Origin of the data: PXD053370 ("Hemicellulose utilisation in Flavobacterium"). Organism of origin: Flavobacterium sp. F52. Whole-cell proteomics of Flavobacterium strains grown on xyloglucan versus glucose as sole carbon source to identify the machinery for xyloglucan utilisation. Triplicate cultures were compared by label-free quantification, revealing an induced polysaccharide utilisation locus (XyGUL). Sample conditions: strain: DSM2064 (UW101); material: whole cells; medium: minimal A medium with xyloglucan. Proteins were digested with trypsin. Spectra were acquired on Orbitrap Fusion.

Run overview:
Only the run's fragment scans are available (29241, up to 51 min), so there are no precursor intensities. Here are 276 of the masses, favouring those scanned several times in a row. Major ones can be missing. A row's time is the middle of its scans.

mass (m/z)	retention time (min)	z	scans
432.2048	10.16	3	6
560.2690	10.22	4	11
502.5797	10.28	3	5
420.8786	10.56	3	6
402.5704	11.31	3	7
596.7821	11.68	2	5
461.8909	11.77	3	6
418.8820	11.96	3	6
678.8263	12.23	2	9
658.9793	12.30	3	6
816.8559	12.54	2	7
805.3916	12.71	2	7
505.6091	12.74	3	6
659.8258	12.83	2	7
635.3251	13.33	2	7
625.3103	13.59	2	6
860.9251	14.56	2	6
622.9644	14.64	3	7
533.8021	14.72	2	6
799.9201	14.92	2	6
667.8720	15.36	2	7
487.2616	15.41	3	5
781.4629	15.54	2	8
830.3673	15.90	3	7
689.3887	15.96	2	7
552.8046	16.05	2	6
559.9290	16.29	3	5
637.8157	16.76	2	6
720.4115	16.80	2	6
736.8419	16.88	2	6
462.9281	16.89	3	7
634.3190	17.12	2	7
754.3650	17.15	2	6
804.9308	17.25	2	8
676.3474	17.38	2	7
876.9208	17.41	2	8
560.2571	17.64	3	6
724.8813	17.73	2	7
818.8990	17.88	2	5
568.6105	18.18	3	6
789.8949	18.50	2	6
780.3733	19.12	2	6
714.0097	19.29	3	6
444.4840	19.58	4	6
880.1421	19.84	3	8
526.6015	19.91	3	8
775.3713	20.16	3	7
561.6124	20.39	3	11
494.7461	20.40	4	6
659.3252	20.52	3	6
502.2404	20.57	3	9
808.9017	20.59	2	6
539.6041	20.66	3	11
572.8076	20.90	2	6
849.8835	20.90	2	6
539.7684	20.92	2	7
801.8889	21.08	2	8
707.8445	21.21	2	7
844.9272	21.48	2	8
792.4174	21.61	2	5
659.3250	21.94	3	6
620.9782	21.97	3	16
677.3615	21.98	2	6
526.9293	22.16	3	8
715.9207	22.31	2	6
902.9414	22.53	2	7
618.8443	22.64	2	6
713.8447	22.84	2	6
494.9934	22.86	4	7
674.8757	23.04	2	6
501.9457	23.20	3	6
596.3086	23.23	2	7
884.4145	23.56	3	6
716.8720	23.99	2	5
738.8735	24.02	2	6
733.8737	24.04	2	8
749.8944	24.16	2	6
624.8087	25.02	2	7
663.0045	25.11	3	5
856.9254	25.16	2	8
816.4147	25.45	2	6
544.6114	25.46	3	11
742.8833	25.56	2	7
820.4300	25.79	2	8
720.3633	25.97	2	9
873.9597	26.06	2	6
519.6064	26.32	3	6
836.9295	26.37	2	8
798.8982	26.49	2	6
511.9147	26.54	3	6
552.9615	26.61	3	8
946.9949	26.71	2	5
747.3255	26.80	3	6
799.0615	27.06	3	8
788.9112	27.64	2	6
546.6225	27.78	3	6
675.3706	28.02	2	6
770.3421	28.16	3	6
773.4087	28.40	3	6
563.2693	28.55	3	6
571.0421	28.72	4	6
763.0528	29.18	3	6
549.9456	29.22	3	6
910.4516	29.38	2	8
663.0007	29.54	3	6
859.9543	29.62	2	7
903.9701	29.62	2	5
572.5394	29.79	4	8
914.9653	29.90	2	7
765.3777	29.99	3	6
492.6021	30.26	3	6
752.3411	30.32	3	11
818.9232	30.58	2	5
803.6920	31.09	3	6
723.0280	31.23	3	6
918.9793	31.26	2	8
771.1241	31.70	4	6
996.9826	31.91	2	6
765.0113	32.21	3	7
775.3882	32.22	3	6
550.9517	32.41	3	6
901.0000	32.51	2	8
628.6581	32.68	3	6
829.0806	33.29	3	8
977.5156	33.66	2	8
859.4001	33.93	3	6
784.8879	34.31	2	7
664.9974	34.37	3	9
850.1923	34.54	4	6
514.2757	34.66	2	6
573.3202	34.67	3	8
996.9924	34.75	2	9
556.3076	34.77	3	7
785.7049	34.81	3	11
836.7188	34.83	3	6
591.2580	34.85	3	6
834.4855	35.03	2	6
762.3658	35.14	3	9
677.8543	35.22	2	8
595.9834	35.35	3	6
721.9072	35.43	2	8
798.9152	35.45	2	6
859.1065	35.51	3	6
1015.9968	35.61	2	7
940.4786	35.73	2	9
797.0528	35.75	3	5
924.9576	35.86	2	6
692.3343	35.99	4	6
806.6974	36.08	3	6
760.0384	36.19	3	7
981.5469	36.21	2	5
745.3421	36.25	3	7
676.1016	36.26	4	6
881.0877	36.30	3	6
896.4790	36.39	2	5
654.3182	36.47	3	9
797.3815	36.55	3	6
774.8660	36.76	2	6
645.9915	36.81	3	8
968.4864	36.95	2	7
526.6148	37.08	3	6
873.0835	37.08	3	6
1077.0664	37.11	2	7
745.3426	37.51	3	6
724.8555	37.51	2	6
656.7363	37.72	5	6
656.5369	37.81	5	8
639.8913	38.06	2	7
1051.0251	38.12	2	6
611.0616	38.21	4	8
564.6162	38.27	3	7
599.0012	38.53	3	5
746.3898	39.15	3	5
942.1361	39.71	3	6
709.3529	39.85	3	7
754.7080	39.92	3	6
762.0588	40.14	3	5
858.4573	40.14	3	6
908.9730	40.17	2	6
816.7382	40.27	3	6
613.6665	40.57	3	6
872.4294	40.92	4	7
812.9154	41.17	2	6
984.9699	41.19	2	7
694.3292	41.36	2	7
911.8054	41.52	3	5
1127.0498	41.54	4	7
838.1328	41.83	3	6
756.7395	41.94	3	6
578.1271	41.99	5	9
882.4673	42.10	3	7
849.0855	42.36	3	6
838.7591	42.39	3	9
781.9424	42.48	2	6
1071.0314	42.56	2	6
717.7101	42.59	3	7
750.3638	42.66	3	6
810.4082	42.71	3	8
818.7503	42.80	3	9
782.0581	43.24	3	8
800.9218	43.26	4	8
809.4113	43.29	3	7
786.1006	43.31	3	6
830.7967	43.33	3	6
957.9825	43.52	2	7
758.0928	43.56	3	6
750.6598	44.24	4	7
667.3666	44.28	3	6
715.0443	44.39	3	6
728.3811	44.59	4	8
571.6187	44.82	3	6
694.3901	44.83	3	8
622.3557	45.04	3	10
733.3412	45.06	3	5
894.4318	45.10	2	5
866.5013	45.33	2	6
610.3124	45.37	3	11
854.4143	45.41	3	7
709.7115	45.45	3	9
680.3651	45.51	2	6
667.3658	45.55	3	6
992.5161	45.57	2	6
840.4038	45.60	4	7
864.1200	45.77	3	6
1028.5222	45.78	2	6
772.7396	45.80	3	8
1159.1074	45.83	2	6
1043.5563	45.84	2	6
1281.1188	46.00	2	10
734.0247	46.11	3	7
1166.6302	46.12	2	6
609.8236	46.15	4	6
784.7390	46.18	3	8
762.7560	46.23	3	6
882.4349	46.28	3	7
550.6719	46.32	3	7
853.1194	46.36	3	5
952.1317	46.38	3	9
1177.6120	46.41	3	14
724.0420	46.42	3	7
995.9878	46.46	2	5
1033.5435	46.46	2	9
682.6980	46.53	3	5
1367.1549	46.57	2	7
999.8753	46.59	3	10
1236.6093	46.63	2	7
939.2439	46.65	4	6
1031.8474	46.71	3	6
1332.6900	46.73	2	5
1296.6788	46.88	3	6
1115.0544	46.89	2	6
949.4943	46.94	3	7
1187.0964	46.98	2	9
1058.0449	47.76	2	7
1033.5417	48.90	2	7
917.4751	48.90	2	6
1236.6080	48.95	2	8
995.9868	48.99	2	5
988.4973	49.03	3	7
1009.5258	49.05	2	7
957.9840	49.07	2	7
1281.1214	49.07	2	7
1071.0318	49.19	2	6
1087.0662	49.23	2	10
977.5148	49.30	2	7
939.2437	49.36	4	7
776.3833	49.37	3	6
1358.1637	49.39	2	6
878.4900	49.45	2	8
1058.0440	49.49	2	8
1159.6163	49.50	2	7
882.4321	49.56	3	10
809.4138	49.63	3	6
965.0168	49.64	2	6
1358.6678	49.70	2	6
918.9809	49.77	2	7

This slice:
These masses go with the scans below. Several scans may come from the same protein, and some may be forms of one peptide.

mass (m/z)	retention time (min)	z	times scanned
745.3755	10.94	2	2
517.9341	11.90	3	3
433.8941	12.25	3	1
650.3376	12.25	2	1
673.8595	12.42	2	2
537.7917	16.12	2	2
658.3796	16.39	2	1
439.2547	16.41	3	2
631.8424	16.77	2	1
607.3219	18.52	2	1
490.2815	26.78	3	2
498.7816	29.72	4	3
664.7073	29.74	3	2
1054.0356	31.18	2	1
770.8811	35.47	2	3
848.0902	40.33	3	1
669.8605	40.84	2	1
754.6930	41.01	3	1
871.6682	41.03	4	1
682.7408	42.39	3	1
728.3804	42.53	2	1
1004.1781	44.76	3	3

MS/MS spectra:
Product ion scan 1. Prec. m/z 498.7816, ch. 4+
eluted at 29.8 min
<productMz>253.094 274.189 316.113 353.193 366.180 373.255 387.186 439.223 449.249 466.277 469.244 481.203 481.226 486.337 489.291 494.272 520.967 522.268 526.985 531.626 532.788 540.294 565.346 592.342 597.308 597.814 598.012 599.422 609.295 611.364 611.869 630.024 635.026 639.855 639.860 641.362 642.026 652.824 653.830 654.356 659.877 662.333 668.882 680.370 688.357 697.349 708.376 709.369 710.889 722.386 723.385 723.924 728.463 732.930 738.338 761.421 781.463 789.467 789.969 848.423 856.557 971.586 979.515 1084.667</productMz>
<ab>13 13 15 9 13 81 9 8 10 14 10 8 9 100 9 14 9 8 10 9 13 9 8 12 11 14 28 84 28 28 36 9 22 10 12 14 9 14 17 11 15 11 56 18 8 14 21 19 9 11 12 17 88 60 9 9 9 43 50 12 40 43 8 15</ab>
Peak assignments: 486.337 y4; 728.463 y6; 599.422 y5; 373.255 y3; 732.930 y12^2+; 668.882 y11^2+; 789.969 y13^2+ 13C; 789.467 y13^2+; 971.586 y8; 856.557 y7; 611.869 y10^2+ 13C; 598.012 y15^3+; 611.364 y10^2+; 723.924 y12-18^2+; 659.877 y11-18^2+; 316.113 b3; 1084.667 y9; 494.272 precursor-18^4+; 697.349 b12^2+; 253.094 internal DH; 274.189 y2; 481.203 internal DHID
ID: AEDVIKDHIDKELIVVR (99%)
From: Cystathionine beta-synthase (cbs_2, A0AAC9CZC2, Flavobacterium anhuiense)

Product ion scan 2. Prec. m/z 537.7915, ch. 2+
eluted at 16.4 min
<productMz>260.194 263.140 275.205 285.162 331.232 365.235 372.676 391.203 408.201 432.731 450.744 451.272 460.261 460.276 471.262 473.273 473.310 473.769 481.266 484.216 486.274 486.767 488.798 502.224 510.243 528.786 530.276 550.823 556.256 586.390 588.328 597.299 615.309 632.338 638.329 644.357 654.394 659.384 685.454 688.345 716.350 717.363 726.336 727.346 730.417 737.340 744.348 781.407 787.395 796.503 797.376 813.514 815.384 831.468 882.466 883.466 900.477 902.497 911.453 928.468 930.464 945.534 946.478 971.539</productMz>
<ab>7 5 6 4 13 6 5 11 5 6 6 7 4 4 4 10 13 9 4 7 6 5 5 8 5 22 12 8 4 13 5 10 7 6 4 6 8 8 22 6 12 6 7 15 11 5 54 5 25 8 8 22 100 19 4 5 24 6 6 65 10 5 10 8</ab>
Peak assignments: 815.384 b7; 928.468 b8; 744.348 b6; 787.395 a7; 900.477 a8; 528.786 precursor-18^2+; 331.232 y3; 597.299 b5-18; 473.273 y8^2+; 797.376 b7-18; 502.224 b4; 726.336 b6-18; 484.216 b4-18; 260.194 y2; 615.309 b5; 911.453 b8-17; 365.235 y6^2+; 408.201 b7^2+; 945.534 y8; 372.676 b6^2+; 460.276 y4
ID: ETDRLEALK (99%)
From: 3-phosphoshikimate 1-carboxyvinyltransferase (aroA, A0AAC9GI38, Flavobacterium anhuiense)

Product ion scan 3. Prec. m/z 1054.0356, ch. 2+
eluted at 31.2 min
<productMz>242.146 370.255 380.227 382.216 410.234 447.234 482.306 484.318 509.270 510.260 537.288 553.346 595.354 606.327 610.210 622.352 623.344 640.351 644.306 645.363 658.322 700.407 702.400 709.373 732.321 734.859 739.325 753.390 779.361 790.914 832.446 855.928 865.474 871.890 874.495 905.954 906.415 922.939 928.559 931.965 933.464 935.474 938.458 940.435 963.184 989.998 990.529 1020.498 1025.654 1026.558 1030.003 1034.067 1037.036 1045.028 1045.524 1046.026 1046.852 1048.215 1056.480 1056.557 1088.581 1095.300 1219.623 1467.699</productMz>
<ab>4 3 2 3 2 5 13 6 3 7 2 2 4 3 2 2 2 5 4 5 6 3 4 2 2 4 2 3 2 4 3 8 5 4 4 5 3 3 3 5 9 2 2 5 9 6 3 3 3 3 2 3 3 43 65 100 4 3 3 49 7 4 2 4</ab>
Peak assignments: 1046.026 precursor-17^2+ 13C; 1045.524 precursor-17^2+; 1045.028 precursor-18^2+; 482.306 y4; 933.464 y16^2+; 1088.581 y9; 510.260 b5-17; 989.998 y17^2+; 645.363 y5; 242.146 b2; 702.400 y6; 1467.699 y12; 790.914 y13^2+; 509.270 b5-18; 380.227 b4-18; 623.344 b6-17; 622.352 b6-18
ID: QLGVEISYEKEEGYPPIR (90%)
From: 3-phosphoshikimate 1-carboxyvinyltransferase (aroA, A0AAC9GI38, Flavobacterium anhuiense)

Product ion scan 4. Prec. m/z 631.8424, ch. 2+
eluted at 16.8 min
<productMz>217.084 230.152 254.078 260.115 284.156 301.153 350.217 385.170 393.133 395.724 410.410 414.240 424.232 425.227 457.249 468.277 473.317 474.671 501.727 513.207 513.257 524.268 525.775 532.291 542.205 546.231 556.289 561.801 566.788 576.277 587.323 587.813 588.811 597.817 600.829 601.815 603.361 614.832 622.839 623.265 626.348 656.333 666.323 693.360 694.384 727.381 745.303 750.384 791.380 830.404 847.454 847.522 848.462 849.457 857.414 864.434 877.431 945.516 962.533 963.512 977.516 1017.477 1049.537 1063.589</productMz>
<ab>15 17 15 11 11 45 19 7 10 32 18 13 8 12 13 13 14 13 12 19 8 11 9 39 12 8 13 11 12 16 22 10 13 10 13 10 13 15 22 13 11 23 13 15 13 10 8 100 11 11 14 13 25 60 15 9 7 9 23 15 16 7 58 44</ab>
Peak assignments: 750.384 y6; 849.457 y7; 301.153 b3; 1063.589 y9; 532.291 y9^2+; 962.533 y8; 587.323 y10-18^2+; 622.839 precursor-18^2+; 693.360 y5; 414.240 b4; 425.227 y7^2+; 587.813 y10-17^2+; 945.516 y8-17
ID: AQTLVGNKFER (99%)
From: beta-N-acetylhexosaminidase (SAMN02927916_4198, A0ABY0M2J0, Flavobacterium anhuiense)

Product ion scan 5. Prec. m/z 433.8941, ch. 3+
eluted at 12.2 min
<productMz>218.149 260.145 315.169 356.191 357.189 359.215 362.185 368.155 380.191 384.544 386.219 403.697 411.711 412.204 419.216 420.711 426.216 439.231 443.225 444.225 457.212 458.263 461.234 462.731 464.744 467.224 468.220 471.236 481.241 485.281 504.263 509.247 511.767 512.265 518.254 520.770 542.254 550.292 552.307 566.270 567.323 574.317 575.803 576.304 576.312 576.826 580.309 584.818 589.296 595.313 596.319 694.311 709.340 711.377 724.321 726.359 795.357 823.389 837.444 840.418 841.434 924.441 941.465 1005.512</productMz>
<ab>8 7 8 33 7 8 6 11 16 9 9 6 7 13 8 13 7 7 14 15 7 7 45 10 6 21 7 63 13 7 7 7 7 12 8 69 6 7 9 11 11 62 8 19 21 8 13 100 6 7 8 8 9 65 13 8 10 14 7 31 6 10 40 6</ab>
Peak assignments: 584.818 y10^2+; 520.770 y9^2+; 711.377 y6; 471.236 y8^2+; 574.317 y5; 461.234 y4; 941.465 y8; 356.191 y6^2+; 840.418 y7; 467.224 internal VTEH; 576.304 y10-17^2+; 380.191 internal EHI; 823.389 y7-17; 443.225 y4-18; 420.711 y7^2+; 481.241 internal TEHI; 412.204 y7-17^2+; 368.155 internal TEH; 924.441 y8-17; 315.169 y3-17; 726.359 b6; 218.149 y2; 260.145 b2; 511.767 y9-18^2+; 458.263 internal KVTE; 411.711 b7-17^2+; 589.296 b5
ID: MKVTEHIENAK (99%)
From: Methylenetetrahydrofolate reductase (NU08_1112, A0A444W3S2, Flavobacterium anhuiense)

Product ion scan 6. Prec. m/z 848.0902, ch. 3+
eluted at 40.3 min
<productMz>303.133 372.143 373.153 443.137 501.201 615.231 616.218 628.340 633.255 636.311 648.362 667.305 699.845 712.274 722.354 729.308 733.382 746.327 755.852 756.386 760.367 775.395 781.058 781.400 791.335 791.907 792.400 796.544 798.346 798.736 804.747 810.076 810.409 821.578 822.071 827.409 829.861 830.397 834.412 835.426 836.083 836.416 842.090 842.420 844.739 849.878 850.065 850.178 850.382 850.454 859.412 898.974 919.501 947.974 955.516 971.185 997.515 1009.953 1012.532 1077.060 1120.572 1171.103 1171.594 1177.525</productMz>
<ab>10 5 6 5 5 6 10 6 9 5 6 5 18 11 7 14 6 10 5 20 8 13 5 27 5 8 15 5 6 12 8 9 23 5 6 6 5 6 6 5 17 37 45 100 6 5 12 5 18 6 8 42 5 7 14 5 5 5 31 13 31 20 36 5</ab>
Peak assignments: 842.420 y15^2+; 842.090 precursor-18^3+; 898.974 y16^2+; 1171.594 y21^2+ 13C; 1012.532 y18^2+; 1120.572 y20^2+; 810.409 y22^3+ 13C; 756.386 y13^2+; 1171.103 y21^2+; 699.845 y12^2+; 955.516 y17^2+; 729.308 b7-17; 1077.060 y19^2+; 303.133 b3; 616.218 b6-17; 746.327 b7; 633.255 b6; 810.076 y22^3+; 791.907 y14^2+; 859.412 b8; 615.231 b6-18; 733.382 y6; 755.852 b14^2+; 501.201 b5-18
ID: NSTSENLITAINDHLSVTEEQVK (99%)

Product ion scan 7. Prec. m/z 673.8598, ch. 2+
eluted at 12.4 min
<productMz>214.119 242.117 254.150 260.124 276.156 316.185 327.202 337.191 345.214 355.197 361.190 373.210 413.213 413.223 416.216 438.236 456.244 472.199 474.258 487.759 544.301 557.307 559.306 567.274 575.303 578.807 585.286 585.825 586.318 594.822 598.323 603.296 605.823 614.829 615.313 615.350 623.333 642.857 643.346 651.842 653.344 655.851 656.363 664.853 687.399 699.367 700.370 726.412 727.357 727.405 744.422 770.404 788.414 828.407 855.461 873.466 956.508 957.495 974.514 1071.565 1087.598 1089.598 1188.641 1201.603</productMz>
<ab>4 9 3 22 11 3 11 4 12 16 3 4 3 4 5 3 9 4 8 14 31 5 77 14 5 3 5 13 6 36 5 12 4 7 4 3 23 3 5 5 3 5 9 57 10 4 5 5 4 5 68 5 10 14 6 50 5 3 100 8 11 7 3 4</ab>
Peak assignments: 974.514 y9; 559.306 y5; 744.422 y7; 664.853 precursor-18^2+; 873.466 y8; 594.822 y11^2+; 544.301 y10^2+; 623.333 y12^2+; 260.124 b3; 355.197 b4-18; 487.759 y9^2+; 585.825 y11-18^2+; 345.214 a4; 603.296 b6; 276.156 y2; 1087.598 y10; 687.399 y6; 788.414 b8; 456.244 b5-18; 242.117 b3-18; 474.258 b5; 1071.565 b11; 614.829 y12-17^2+; 586.318 y11-17^2+; 855.461 y8-18; 956.508 y9-18; 585.286 b6-18; 726.412 y7-18; 416.216 internal TEGK; 575.303 a6; 770.404 b8-18; 727.405 y7-17; 373.210 b4; 957.495 y9-17; 316.185 internal TIT; 1188.641 y11
ID: TGTITEGKPSVEK (99%)
From: Cu2+-exporting ATPase (SAMN02927916_3769, A0ABY0M0I3, Flavobacterium anhuiense)

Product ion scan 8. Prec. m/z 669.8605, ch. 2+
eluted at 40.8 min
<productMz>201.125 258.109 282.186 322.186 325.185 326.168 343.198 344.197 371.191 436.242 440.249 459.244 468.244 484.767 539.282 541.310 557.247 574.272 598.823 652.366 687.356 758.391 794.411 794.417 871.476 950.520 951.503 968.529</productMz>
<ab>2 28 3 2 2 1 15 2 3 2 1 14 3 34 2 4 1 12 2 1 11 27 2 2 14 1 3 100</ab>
Peak assignments: 968.529 y8; 484.767 y8^2+; 758.391 b7; 343.198 a4; 871.476 b8; 951.503 y8-17; 371.191 b4; 468.244 y4; 436.242 b8^2+; 950.520 y8-18
ID: AVAEHLHLSSFK (90%)
From: Cu2+-exporting ATPase (SAMN02927916_3769, A0ABY0M0I3, Flavobacterium anhuiense)

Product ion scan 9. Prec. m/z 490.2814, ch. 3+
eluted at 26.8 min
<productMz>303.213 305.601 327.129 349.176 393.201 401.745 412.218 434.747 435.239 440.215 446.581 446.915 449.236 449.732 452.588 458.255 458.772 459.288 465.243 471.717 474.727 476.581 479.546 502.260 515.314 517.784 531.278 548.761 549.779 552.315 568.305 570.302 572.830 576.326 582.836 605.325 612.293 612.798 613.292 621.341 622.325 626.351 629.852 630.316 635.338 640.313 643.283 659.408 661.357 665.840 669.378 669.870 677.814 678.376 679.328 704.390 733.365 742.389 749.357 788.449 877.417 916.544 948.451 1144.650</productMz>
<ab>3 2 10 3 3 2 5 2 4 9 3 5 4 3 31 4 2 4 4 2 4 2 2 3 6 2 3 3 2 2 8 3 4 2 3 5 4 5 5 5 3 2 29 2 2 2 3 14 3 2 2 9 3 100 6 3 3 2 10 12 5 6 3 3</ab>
Peak assignments: 678.376 y12^2+; 452.588 y12^3+; 629.852 y11^2+; 659.408 y6; 788.449 y7; 327.129 internal PND; 669.870 y12-17^2+; 440.215 b4; 568.305 internal PNDLK; 515.314 y9^2+; 916.544 y8; 621.341 y11-17^2+; 412.218 a4; 459.288 y4; 572.830 y10^2+; 449.236 b8^2+; 1144.650 y10; 458.772 y8^2+; 669.378 y12-18^2+; 626.351 b11^2+
ID: IPNDLKESIQLAK (99%)

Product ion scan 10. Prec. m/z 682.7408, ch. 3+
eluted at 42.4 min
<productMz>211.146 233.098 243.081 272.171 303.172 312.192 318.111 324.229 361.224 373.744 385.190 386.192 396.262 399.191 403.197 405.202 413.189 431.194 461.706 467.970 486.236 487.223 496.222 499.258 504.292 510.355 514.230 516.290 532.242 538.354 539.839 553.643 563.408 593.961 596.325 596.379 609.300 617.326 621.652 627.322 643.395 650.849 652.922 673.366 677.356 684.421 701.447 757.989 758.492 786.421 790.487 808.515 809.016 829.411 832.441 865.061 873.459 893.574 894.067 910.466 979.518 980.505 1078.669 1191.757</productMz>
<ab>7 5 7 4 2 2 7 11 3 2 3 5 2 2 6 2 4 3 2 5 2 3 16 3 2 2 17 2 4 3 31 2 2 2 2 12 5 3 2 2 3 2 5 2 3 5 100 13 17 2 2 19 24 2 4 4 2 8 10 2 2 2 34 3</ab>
Peak assignments: 701.447 y13^2+; 1078.669 y10; 539.839 y10^2+; 809.016 y15^2+ 13C; 808.515 y15^2+; 758.492 y14^2+ 13C; 514.230 b5-18; 757.989 y14^2+; 596.379 y11^2+; 324.229 internal IPI; 893.574 y17^2+; 318.111 b3; 243.081 b2-18; 403.197 a4; 652.922 y12^2+; 233.098 a2; 532.242 b5; 865.061 y16^2+; 1191.757 y11; 431.194 b4; 396.262 internal PGIK; 312.192 internal TIP
ID: EMGITIPIIPGIKPIAVQR (99%)
From: Methylenetetrahydrofolate reductase (NU08_1112, A0A444W3S2, Flavobacterium anhuiense)

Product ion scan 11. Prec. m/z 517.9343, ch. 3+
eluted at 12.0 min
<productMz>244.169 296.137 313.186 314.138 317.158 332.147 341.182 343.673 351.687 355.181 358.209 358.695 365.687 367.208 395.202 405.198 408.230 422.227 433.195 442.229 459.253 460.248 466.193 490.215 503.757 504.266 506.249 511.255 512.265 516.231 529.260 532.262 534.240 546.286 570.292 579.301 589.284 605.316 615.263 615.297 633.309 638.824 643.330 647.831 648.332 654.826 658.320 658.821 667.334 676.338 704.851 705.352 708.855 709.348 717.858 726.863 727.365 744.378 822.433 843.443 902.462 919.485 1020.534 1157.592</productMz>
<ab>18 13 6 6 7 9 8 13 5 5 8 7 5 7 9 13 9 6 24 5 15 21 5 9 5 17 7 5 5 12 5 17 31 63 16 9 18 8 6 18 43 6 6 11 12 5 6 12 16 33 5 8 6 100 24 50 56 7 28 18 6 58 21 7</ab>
Peak assignments: 709.348 y6; 546.286 y5; 919.485 y8; 727.365 y13^2+ 13C; 726.863 y13^2+; 633.309 b6; 676.338 y12^2+; 822.433 y7; 433.195 internal TGHH; 717.858 y13-18^2+; 460.248 y8^2+; 1020.534 y9; 615.297 b6-18; 843.443 b8; 244.169 y2; 504.266 a5; 532.262 b5; 667.334 y12-18^2+; 570.292 y10-18^2+; 459.253 y4; 296.137 internal TGH; 648.332 y11^2+ 13C; 647.831 y11^2+; 579.301 y10^2+; 332.147 internal GHH; 395.202 b4; 341.182 y3-17; 605.316 a6; 358.209 y3; 317.158 b6^2+; 367.208 a4; 1157.592 y10; 422.227 b8^2+; 902.462 y8-17; 638.824 y11-18^2+; 466.193 internal YSTN; 512.265 precursor-17^3+; 529.260 y5-17; 442.229 y4-17; 503.757 b9^2+; 365.687 b7^2+; 355.181 y6^2+; 654.826 b12^2+
ID: VTGHHTPLYSTNPK (99%)
From: chitinase (NU08_0368, A0A444W4X4, Flavobacterium anhuiense)

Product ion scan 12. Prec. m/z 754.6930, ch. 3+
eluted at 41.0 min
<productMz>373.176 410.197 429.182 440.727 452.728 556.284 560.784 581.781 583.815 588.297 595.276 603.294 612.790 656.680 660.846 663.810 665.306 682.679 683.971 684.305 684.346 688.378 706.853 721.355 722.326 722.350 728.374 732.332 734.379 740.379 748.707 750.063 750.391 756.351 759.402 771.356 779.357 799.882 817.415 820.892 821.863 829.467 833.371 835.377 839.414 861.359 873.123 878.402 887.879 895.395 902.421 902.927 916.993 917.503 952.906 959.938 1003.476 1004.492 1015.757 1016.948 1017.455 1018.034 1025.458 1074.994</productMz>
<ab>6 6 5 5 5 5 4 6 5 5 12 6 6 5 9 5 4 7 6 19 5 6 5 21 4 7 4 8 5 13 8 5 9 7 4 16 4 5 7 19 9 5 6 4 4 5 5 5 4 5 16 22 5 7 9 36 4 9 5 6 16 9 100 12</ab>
Peak assignments: 1025.458 y16^2+; 959.938 y15^2+; 902.927 y14^2+ 13C; 721.355 b6; 820.892 y13^2+; 771.356 y12^2+; 902.421 y14^2+; 1074.994 y17^2+; 595.276 y4; 732.332 y5; 1016.948 y16-17^2+; 833.371 y6; 683.971 y16^3+; 663.810 y10^2+; 1003.476 y8
ID: LVMDYVTNHWGITHWMMK (99%)

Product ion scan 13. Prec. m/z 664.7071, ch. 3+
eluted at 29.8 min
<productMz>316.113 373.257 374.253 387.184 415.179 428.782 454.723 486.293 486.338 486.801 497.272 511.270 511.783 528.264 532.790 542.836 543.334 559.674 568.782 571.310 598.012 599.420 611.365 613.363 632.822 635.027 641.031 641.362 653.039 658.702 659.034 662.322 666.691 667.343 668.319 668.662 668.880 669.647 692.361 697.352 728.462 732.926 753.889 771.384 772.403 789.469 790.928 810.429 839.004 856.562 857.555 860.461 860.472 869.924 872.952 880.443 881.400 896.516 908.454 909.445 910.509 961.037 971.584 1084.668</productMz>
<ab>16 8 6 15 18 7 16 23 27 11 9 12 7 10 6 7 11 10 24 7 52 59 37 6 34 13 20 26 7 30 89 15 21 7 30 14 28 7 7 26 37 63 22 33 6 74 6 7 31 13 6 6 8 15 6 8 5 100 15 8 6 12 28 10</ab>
Same neutral mass as scan 1, at another charge and at about the same time. Recurring here: that scan's y7, y8, y9, y10^2+, y11^2+, y12^2+, y13^2+ and y15^3+.
Peak assignments: 896.516 y15^2+; 659.034 precursor-17^3+; 789.469 y13^2+; 732.926 y12^2+; 599.420 y5; 598.012 y15^3+; 611.365 y10^2+; 728.462 y6; 632.822 b11^2+; 771.384 b7; 839.004 y14^2+; 658.702 precursor-18^3+; 668.880 y11^2+; 971.584 y8; 486.338 y4; 697.352 b12^2+; 641.362 y16^3+ 13C; 568.782 b10^2+; 486.293 y8^2+; 753.889 b13^2+; 641.031 y16^3+; 415.179 b4; 316.113 b3; 454.723 b8^2+; 387.184 a4; 856.562 y7; 511.270 b9^2+; 961.037 y16^2+; 528.264 b5; 1084.668 y9; 559.674 y14^3+; 373.257 y3; 810.429 b14^2+; 542.836 y9^2+; 428.782 y7^2+
ID: AEDVIKDHIDKELIVVR (99%)
From: Cystathionine beta-synthase (cbs_2, A0AAC9CZC2, Flavobacterium anhuiense)

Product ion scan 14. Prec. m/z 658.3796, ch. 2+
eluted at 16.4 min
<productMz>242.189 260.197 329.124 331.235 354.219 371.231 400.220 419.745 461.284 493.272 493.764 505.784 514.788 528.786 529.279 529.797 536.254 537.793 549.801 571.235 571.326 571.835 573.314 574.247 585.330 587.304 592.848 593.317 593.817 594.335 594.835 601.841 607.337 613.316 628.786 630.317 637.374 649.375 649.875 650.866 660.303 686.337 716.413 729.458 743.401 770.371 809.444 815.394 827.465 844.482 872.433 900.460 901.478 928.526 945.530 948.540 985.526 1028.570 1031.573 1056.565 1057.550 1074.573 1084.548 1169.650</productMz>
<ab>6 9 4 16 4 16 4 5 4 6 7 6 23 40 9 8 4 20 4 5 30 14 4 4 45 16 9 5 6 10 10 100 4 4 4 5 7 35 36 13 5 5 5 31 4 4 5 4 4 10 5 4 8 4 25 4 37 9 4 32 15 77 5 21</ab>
Against scan 2, the neutral mass is about 241.18 Da heavier. Recurring here: that scan's y2, y3 and y8. Moved by the same mass, divided by the ion's charge: that scan's b4 to 743.401 (b6 here), b6 to 985.526 (b8 here), b6^2+ to 493.272 (b8^2+ here), b7 to 1056.565 (b9 here), b7^2+ to 528.786 (b9^2+ here).
Peak assignments: 601.841 y10^2+; 1074.573 y9; 585.330 b10^2+; 528.786 b9^2+; 985.526 b8; 649.875 precursor-17^2+; 649.375 precursor-18^2+; 1056.565 b9; 729.458 y6; 945.530 y8; 1169.650 b10; 537.793 y9^2+; 587.304 b5; 331.235 y3; 371.231 b3; 1057.550 y9-17; 844.482 y7; 1028.570 a9; 529.279 y9-17^2+; 260.197 y2; 242.189 b2; 493.272 b8^2+; 593.817 y10-17^2+ 13C; 419.745 b7-18^2+; 593.317 y10-17^2+; 827.465 y7-17; 928.526 y8-17; 743.401 b6
ID: IKETDRLEALK (99%)
From: 3-phosphoshikimate 1-carboxyvinyltransferase (aroA, A0AAC9GI38, Flavobacterium anhuiense)

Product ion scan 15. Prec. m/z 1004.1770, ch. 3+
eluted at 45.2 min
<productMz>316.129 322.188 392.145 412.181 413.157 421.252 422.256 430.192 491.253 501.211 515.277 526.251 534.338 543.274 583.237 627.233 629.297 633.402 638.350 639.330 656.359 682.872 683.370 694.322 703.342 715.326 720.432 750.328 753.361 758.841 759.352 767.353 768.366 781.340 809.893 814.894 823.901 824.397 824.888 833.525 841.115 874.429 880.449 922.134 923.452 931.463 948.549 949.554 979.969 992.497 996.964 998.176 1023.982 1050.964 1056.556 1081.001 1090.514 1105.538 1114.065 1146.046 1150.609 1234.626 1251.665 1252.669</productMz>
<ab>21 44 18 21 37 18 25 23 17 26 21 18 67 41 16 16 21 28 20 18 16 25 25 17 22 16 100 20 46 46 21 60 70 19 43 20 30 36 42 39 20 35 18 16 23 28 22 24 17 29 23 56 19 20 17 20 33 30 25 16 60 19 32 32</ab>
Peak assignments: 720.432 y6; 768.366 b7-17; 534.338 y4; 1150.609 y10; 767.353 b13^2+; 998.176 precursor-18^3+; 758.841 b13-17^2+; 322.188 y2; 543.274 b5; 833.525 y7; 824.397 b14^2+ 13C; 1251.665 y11; 1252.669 y11 13C; 823.901 b14^2+; 633.402 y5; 682.872 y12^2+; 683.370 y12^2+ 13C; 949.554 y8 13C; 430.192 b4; 948.549 y8; 515.277 a5; 412.181 b4-18; 629.297 b11^2+; 638.350 b6-18; 814.894 b14-18^2+; 1081.001 b19-17^2+; 1234.626 y21^2+; 421.252 y3; 526.251 b5-17; 392.145 internal DFE; 639.330 b6-17; 880.449 b15^2+; 694.322 b12-17^2+; 979.969 b17-17^2+; 1056.556 y18^2+; 1146.046 b20^2+; 656.359 b6
ID: QTAEILENDKDFELLTDSDLSVLVFR (99%)

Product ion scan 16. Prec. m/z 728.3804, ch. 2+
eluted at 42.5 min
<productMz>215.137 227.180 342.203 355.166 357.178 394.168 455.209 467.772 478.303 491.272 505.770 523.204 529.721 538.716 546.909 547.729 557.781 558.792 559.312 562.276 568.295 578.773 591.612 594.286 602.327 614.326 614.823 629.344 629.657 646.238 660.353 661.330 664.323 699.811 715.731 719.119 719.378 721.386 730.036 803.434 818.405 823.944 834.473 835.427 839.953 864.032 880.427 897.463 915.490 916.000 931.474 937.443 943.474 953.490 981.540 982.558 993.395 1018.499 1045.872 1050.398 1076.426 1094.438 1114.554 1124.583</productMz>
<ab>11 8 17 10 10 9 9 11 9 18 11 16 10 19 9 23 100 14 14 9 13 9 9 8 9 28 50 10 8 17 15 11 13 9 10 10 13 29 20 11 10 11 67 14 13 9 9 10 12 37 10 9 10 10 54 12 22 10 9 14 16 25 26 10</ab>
Peak assignments: 557.781 y10^2+; 614.326 y11^2+; 1114.554 y10; 342.203 b3; 660.353 y6; 719.378 precursor-18^2+; 568.295 b5
ID: IDLPEDLIDAVDK (90%)
From: Methylenetetrahydrofolate reductase (NU08_1112, A0A444W3S2, Flavobacterium anhuiense)

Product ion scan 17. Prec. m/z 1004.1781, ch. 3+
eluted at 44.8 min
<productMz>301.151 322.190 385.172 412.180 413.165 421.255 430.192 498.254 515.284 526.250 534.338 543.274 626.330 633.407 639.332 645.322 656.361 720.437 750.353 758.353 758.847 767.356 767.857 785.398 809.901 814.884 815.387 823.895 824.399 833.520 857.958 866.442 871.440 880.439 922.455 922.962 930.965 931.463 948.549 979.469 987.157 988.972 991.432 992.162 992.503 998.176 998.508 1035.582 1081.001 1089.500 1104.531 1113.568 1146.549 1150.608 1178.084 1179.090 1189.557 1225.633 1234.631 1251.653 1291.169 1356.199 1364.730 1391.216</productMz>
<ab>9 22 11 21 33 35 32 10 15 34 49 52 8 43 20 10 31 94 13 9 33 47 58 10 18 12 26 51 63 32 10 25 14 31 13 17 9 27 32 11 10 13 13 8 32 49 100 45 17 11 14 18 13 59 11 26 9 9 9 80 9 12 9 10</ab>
Same precursor as scan 15 and at about the same time. Shared peaks include that scan's y4, y5, y6, y7, y8, y10, y11 and y21^2+.
Peak assignments: 998.508 precursor-17^3+; 720.437 y6; 1251.653 y11; 824.399 b14^2+ 13C; 1150.608 y10; 767.857 b13^2+ 13C; 543.274 b5; 823.895 b14^2+; 534.338 y4; 998.176 precursor-18^3+; 767.356 b13^2+; 1035.582 y9; 633.407 y5; 421.255 y3; 526.250 b5-17; 413.165 b4-17; 758.847 b13-17^2+; 948.549 y8; 833.520 y7; 430.192 b4; 656.361 b6; 880.439 b15^2+; 815.387 b14-17^2+; 322.190 y2; 412.180 b4-18; 639.332 b6-17; 1113.568 y19^2+; 922.962 b16-17^2+ 13C; 1081.001 b19-17^2+; 515.284 a5; 871.440 b15-18^2+; 922.455 b16-17^2+; 814.884 b14-18^2+; 979.469 b17-18^2+; 1089.500 b19^2+; 1178.084 y20^2+; 785.398 b7; 1391.216 y24^2+; 301.151 b3; 1234.631 y21^2+; 758.353 b13-18^2+; 1189.557 b21^2+; 1291.169 y22^2+; 1364.730 y12; 1225.633 y21-18^2+; 930.965 b16^2+; 626.330 y11^2+
ID: QTAEILENDKDFELLTDSDLSVLVFR (99%)

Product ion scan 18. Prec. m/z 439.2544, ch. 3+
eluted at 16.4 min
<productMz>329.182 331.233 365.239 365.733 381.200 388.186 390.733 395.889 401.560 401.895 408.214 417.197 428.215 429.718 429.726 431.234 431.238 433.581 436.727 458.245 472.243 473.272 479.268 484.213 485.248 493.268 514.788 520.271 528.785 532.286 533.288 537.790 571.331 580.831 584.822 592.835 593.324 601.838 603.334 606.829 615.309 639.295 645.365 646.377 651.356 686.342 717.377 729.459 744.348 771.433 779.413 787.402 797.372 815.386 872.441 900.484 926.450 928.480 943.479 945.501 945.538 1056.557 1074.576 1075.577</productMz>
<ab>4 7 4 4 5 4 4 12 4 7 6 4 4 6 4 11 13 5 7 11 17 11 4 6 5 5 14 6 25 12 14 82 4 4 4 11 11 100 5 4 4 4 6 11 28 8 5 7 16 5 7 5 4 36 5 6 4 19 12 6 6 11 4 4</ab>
Same neutral mass as scan 14, in a different charge state and at about the same time. Recurring here: that scan's b9, b9^2+, y3, y6, y8, y9, y9^2+ and y10^2+.
Peak assignments: 601.838 y10^2+; 537.790 y9^2+; 528.785 b9^2+; 473.272 y8^2+; 592.835 y10-18^2+; 1056.557 b9; 593.324 y10-17^2+; 729.459 y6; 331.233 y3; 520.271 b9-17^2+; 945.538 y8; 493.268 b8^2+; 433.581 precursor-17^3+; 1075.577 y9 13C; 365.239 y6^2+; 401.560 y10^3+; 1074.576 y9
ID: IKETDRLEALK (99%)
From: 3-phosphoshikimate 1-carboxyvinyltransferase (aroA, A0AAC9GI38, Flavobacterium anhuiense)

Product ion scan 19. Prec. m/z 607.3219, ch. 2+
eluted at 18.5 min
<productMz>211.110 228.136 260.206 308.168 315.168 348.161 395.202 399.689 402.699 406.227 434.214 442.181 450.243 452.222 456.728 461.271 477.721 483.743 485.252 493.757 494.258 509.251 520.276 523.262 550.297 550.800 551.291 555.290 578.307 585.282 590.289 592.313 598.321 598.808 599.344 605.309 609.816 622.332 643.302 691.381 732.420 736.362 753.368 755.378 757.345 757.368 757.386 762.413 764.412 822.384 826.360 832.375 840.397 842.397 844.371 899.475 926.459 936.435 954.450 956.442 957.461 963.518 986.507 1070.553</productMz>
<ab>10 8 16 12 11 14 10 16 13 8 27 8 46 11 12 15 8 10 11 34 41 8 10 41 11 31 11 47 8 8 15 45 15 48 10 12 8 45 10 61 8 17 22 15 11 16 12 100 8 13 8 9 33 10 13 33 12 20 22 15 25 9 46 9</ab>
Peak assignments: 762.413 y7; 691.381 y6; 598.808 precursor-17^2+; 986.507 y9; 450.243 y8^2+; 592.313 y5; 622.332 b6; 494.258 y9^2+ 13C; 523.262 b5; 493.757 y9^2+; 840.397 b8; 899.475 y8; 434.214 b4-18; 954.450 b9; 753.368 b7; 936.435 b9-18; 461.271 y4; 598.321 precursor-18^2+; 822.384 b8-18; 605.309 b6-17; 452.222 b4; 485.252 y9-17^2+; 550.297 y10^2+; 315.168 b3; 395.202 internal SHAV; 211.110 b2-17; 228.136 b2; 477.721 b9^2+
ID: NLSHAVMSNIK (99%)
From: Cu2+-exporting ATPase (SAMN02927916_3769, A0ABY0M0I3, Flavobacterium anhuiense)

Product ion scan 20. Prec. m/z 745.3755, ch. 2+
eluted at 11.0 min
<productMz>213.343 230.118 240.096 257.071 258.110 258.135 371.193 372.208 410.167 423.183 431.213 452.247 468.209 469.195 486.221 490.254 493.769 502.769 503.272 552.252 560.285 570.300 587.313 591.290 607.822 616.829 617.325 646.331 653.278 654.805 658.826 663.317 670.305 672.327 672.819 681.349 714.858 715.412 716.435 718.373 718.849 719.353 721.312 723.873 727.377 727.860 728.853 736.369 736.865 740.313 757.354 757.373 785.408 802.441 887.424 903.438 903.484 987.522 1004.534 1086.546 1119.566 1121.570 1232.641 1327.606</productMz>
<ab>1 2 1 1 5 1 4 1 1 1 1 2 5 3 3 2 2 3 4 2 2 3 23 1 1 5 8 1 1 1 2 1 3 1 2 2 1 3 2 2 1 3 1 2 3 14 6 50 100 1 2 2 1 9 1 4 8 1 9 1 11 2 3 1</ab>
Peak assignments: 736.865 precursor-17^2+; 736.369 precursor-18^2+; 587.313 y6; 1119.566 y11; 1004.534 y10; 802.441 y8; 617.325 y12^2+ 13C; 903.484 y9; 616.829 y12^2+; 258.110 b2; 468.209 b4-18; 903.438 b8; 371.193 b3; 670.305 b6-18; 1232.641 y12; 469.195 b4-17; 715.412 y7; 486.221 b4; 502.769 y10^2+; 681.349 y13^2+; 493.769 y10-18^2+; 560.285 y11^2+; 452.247 y9^2+; 490.254 y5; 663.317 b13-18^2+; 987.522 y10-17; 607.822 y12-18^2+; 240.096 b2-18; 785.408 y8-17; 431.213 internal IDTT; 672.327 b13^2+
ID: QEIDTTSKPTGNAK (99%)

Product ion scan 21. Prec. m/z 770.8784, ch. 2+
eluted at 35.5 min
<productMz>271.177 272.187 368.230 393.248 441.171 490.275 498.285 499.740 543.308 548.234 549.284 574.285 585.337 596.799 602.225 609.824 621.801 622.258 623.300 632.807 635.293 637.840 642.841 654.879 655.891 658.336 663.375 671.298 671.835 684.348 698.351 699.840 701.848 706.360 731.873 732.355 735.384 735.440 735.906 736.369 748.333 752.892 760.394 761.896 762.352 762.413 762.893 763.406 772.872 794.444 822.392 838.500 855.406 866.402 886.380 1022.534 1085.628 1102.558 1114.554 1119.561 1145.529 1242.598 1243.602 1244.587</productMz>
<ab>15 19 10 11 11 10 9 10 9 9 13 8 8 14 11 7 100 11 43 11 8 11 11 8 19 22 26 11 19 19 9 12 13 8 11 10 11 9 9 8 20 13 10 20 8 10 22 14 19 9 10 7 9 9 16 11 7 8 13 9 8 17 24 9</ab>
Peak assignments: 621.801 y10^2+; 1243.602 y10 13C; 748.333 y6; 1242.598 y10; 699.840 y12^2+; 499.740 y8^2+; 1119.561 b10; 1145.529 y9
ID: AAGVPFLHYYSMGK (90%)
From: Methylenetetrahydrofolate reductase (NU08_1112, A0A444W3S2, Flavobacterium anhuiense)

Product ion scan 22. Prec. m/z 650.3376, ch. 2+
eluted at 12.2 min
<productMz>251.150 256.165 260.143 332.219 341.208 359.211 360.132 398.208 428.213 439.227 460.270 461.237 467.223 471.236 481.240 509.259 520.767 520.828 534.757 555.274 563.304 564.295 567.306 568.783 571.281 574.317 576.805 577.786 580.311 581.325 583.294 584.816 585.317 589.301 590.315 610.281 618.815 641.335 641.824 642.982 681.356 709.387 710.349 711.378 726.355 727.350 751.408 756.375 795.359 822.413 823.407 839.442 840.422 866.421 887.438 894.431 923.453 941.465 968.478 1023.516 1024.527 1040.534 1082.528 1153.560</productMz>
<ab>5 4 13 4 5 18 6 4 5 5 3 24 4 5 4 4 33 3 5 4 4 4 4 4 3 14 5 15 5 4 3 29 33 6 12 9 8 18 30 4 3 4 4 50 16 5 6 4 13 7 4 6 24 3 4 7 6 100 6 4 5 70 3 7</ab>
Same neutral mass as scan 5, at another charge and at about the same time. Shared peaks include that scan's y4, y5, y6, y7, y8, y8^2+, y9^2+ and y10^2+.
Peak assignments: 941.465 y8; 1040.534 y9; 711.378 y6; 585.317 y10^2+ 13C; 520.767 y9^2+; 641.824 precursor-17^2+; 584.816 y10^2+; 840.422 y7; 461.237 y4; 641.335 precursor-18^2+; 359.211 b3; 726.355 b6; 574.317 y5; 260.143 b2; 1153.560 b10; 822.413 b7-17; 589.301 b5; 839.442 b7; 923.453 y8-18; 968.478 b8; 1024.527 y9-17 13C; 251.150 internal HI; 428.213 internal IENA; 471.236 y8^2+; 467.223 internal VTEH; 481.240 internal TEHI; 1023.516 y9-17; 1082.528 b9; 571.281 b5-18
ID: MKVTEHIENAK (99%)
From: Methylenetetrahydrofolate reductase (NU08_1112, A0A444W3S2, Flavobacterium anhuiense)

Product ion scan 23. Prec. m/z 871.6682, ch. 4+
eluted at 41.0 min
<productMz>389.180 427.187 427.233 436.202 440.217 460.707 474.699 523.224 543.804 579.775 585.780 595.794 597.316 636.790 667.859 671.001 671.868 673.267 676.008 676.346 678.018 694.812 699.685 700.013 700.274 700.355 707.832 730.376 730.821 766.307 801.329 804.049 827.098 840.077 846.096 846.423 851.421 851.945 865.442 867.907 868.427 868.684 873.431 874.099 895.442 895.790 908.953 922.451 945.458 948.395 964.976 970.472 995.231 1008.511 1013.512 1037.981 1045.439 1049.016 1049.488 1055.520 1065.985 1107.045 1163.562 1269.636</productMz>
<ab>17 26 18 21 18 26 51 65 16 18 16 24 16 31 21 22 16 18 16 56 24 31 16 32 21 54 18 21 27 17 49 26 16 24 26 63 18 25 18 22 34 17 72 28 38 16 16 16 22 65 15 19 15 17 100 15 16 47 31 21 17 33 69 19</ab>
Peak assignments: 1013.512 y17^2+; 1163.562 y20^2+; 523.224 b8^2+; 948.395 b7; 846.423 y22^3+ 13C; 474.699 b7^2+; 801.329 b6; 1049.016 y18^2+; 636.790 b10^2+; 846.096 y22^3+; 851.421 y14^2+; 579.775 b9^2+; 699.685 y18^3+; 676.008 y17^3+; 1045.439 b8; 964.976 y16^2+
ID: NYHAEWFPINDAPNLIFDHNEMVDNAIKR (90%)

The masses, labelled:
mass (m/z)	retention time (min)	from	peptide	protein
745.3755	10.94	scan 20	QEIDTTSKPTGNAK	-
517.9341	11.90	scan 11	VTGHHTPLYSTNPK	chitinase (A0A444W4X4)
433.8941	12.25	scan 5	MKVTEHIENAK	Methylenetetrahydrofolate reductase (A0A444W3S2)
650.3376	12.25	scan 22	MKVTEHIENAK	Methylenetetrahydrofolate reductase (A0A444W3S2)
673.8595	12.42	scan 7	TGTITEGKPSVEK	Cu2+-exporting ATPase (A0ABY0M0I3)
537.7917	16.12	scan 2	ETDRLEALK	aroA
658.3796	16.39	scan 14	IKETDRLEALK	aroA
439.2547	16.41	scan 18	IKETDRLEALK	aroA
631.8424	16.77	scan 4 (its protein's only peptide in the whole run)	AQTLVGNKFER	beta-N-acetylhexosaminidase (A0ABY0M2J0) (rests on one peptide)
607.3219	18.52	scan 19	NLSHAVMSNIK	Cu2+-exporting ATPase (A0ABY0M0I3)
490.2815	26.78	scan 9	IPNDLKESIQLAK	-
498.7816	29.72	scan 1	AEDVIKDHIDKELIVVR	Cystathionine beta-synthase (A0AAC9CZC2)
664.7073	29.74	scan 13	AEDVIKDHIDKELIVVR	Cystathionine beta-synthase (A0AAC9CZC2)
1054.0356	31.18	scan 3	QLGVEISYEKEEGYPPIR	aroA
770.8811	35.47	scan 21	AAGVPFLHYYSMGK	Methylenetetrahydrofolate reductase (A0A444W3S2)
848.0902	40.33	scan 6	NSTSENLITAINDHLSVTEEQVK	-
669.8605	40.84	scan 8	AVAEHLHLSSFK	Cu2+-exporting ATPase (A0ABY0M0I3)
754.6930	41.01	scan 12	LVMDYVTNHWGITHWMMK	-
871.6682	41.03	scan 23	NYHAEWFPINDAPNLIFDHNEMVDNAIKR	-
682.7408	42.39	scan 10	EMGITIPIIPGIKPIAVQR	Methylenetetrahydrofolate reductase (A0A444W3S2)
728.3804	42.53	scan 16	IDLPEDLIDAVDK	Methylenetetrahydrofolate reductase (A0A444W3S2)
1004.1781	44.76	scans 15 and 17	QTAEILENDKDFELLTDSDLSVLVFR	-

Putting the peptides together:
- Scans 2, 3, 14 and 18: 3 peptides of 3-phosphoshikimate 1-carboxyvinyltransferase (aroA, A0AAC9GI38, Flavobacterium anhuiense). These scans cover residues 111-128 and 318-328 of its 409 residues.
- Scans 5, 10, 16, 21 and 22: 4 peptides of Methylenetetrahydrofolate reductase (NU08_1112, A0A444W3S2, Flavobacterium anhuiense). These scans cover residues 1-11, 228-246, 257-269 and 293-306 of its 318 residues.
- Scans 7, 8 and 19: 3 peptides of Cu2+-exporting ATPase (SAMN02927916_3769, A0ABY0M0I3, Flavobacterium anhuiense). These scans cover residues 539-551, 698-709 and 781-791 of its 848 residues.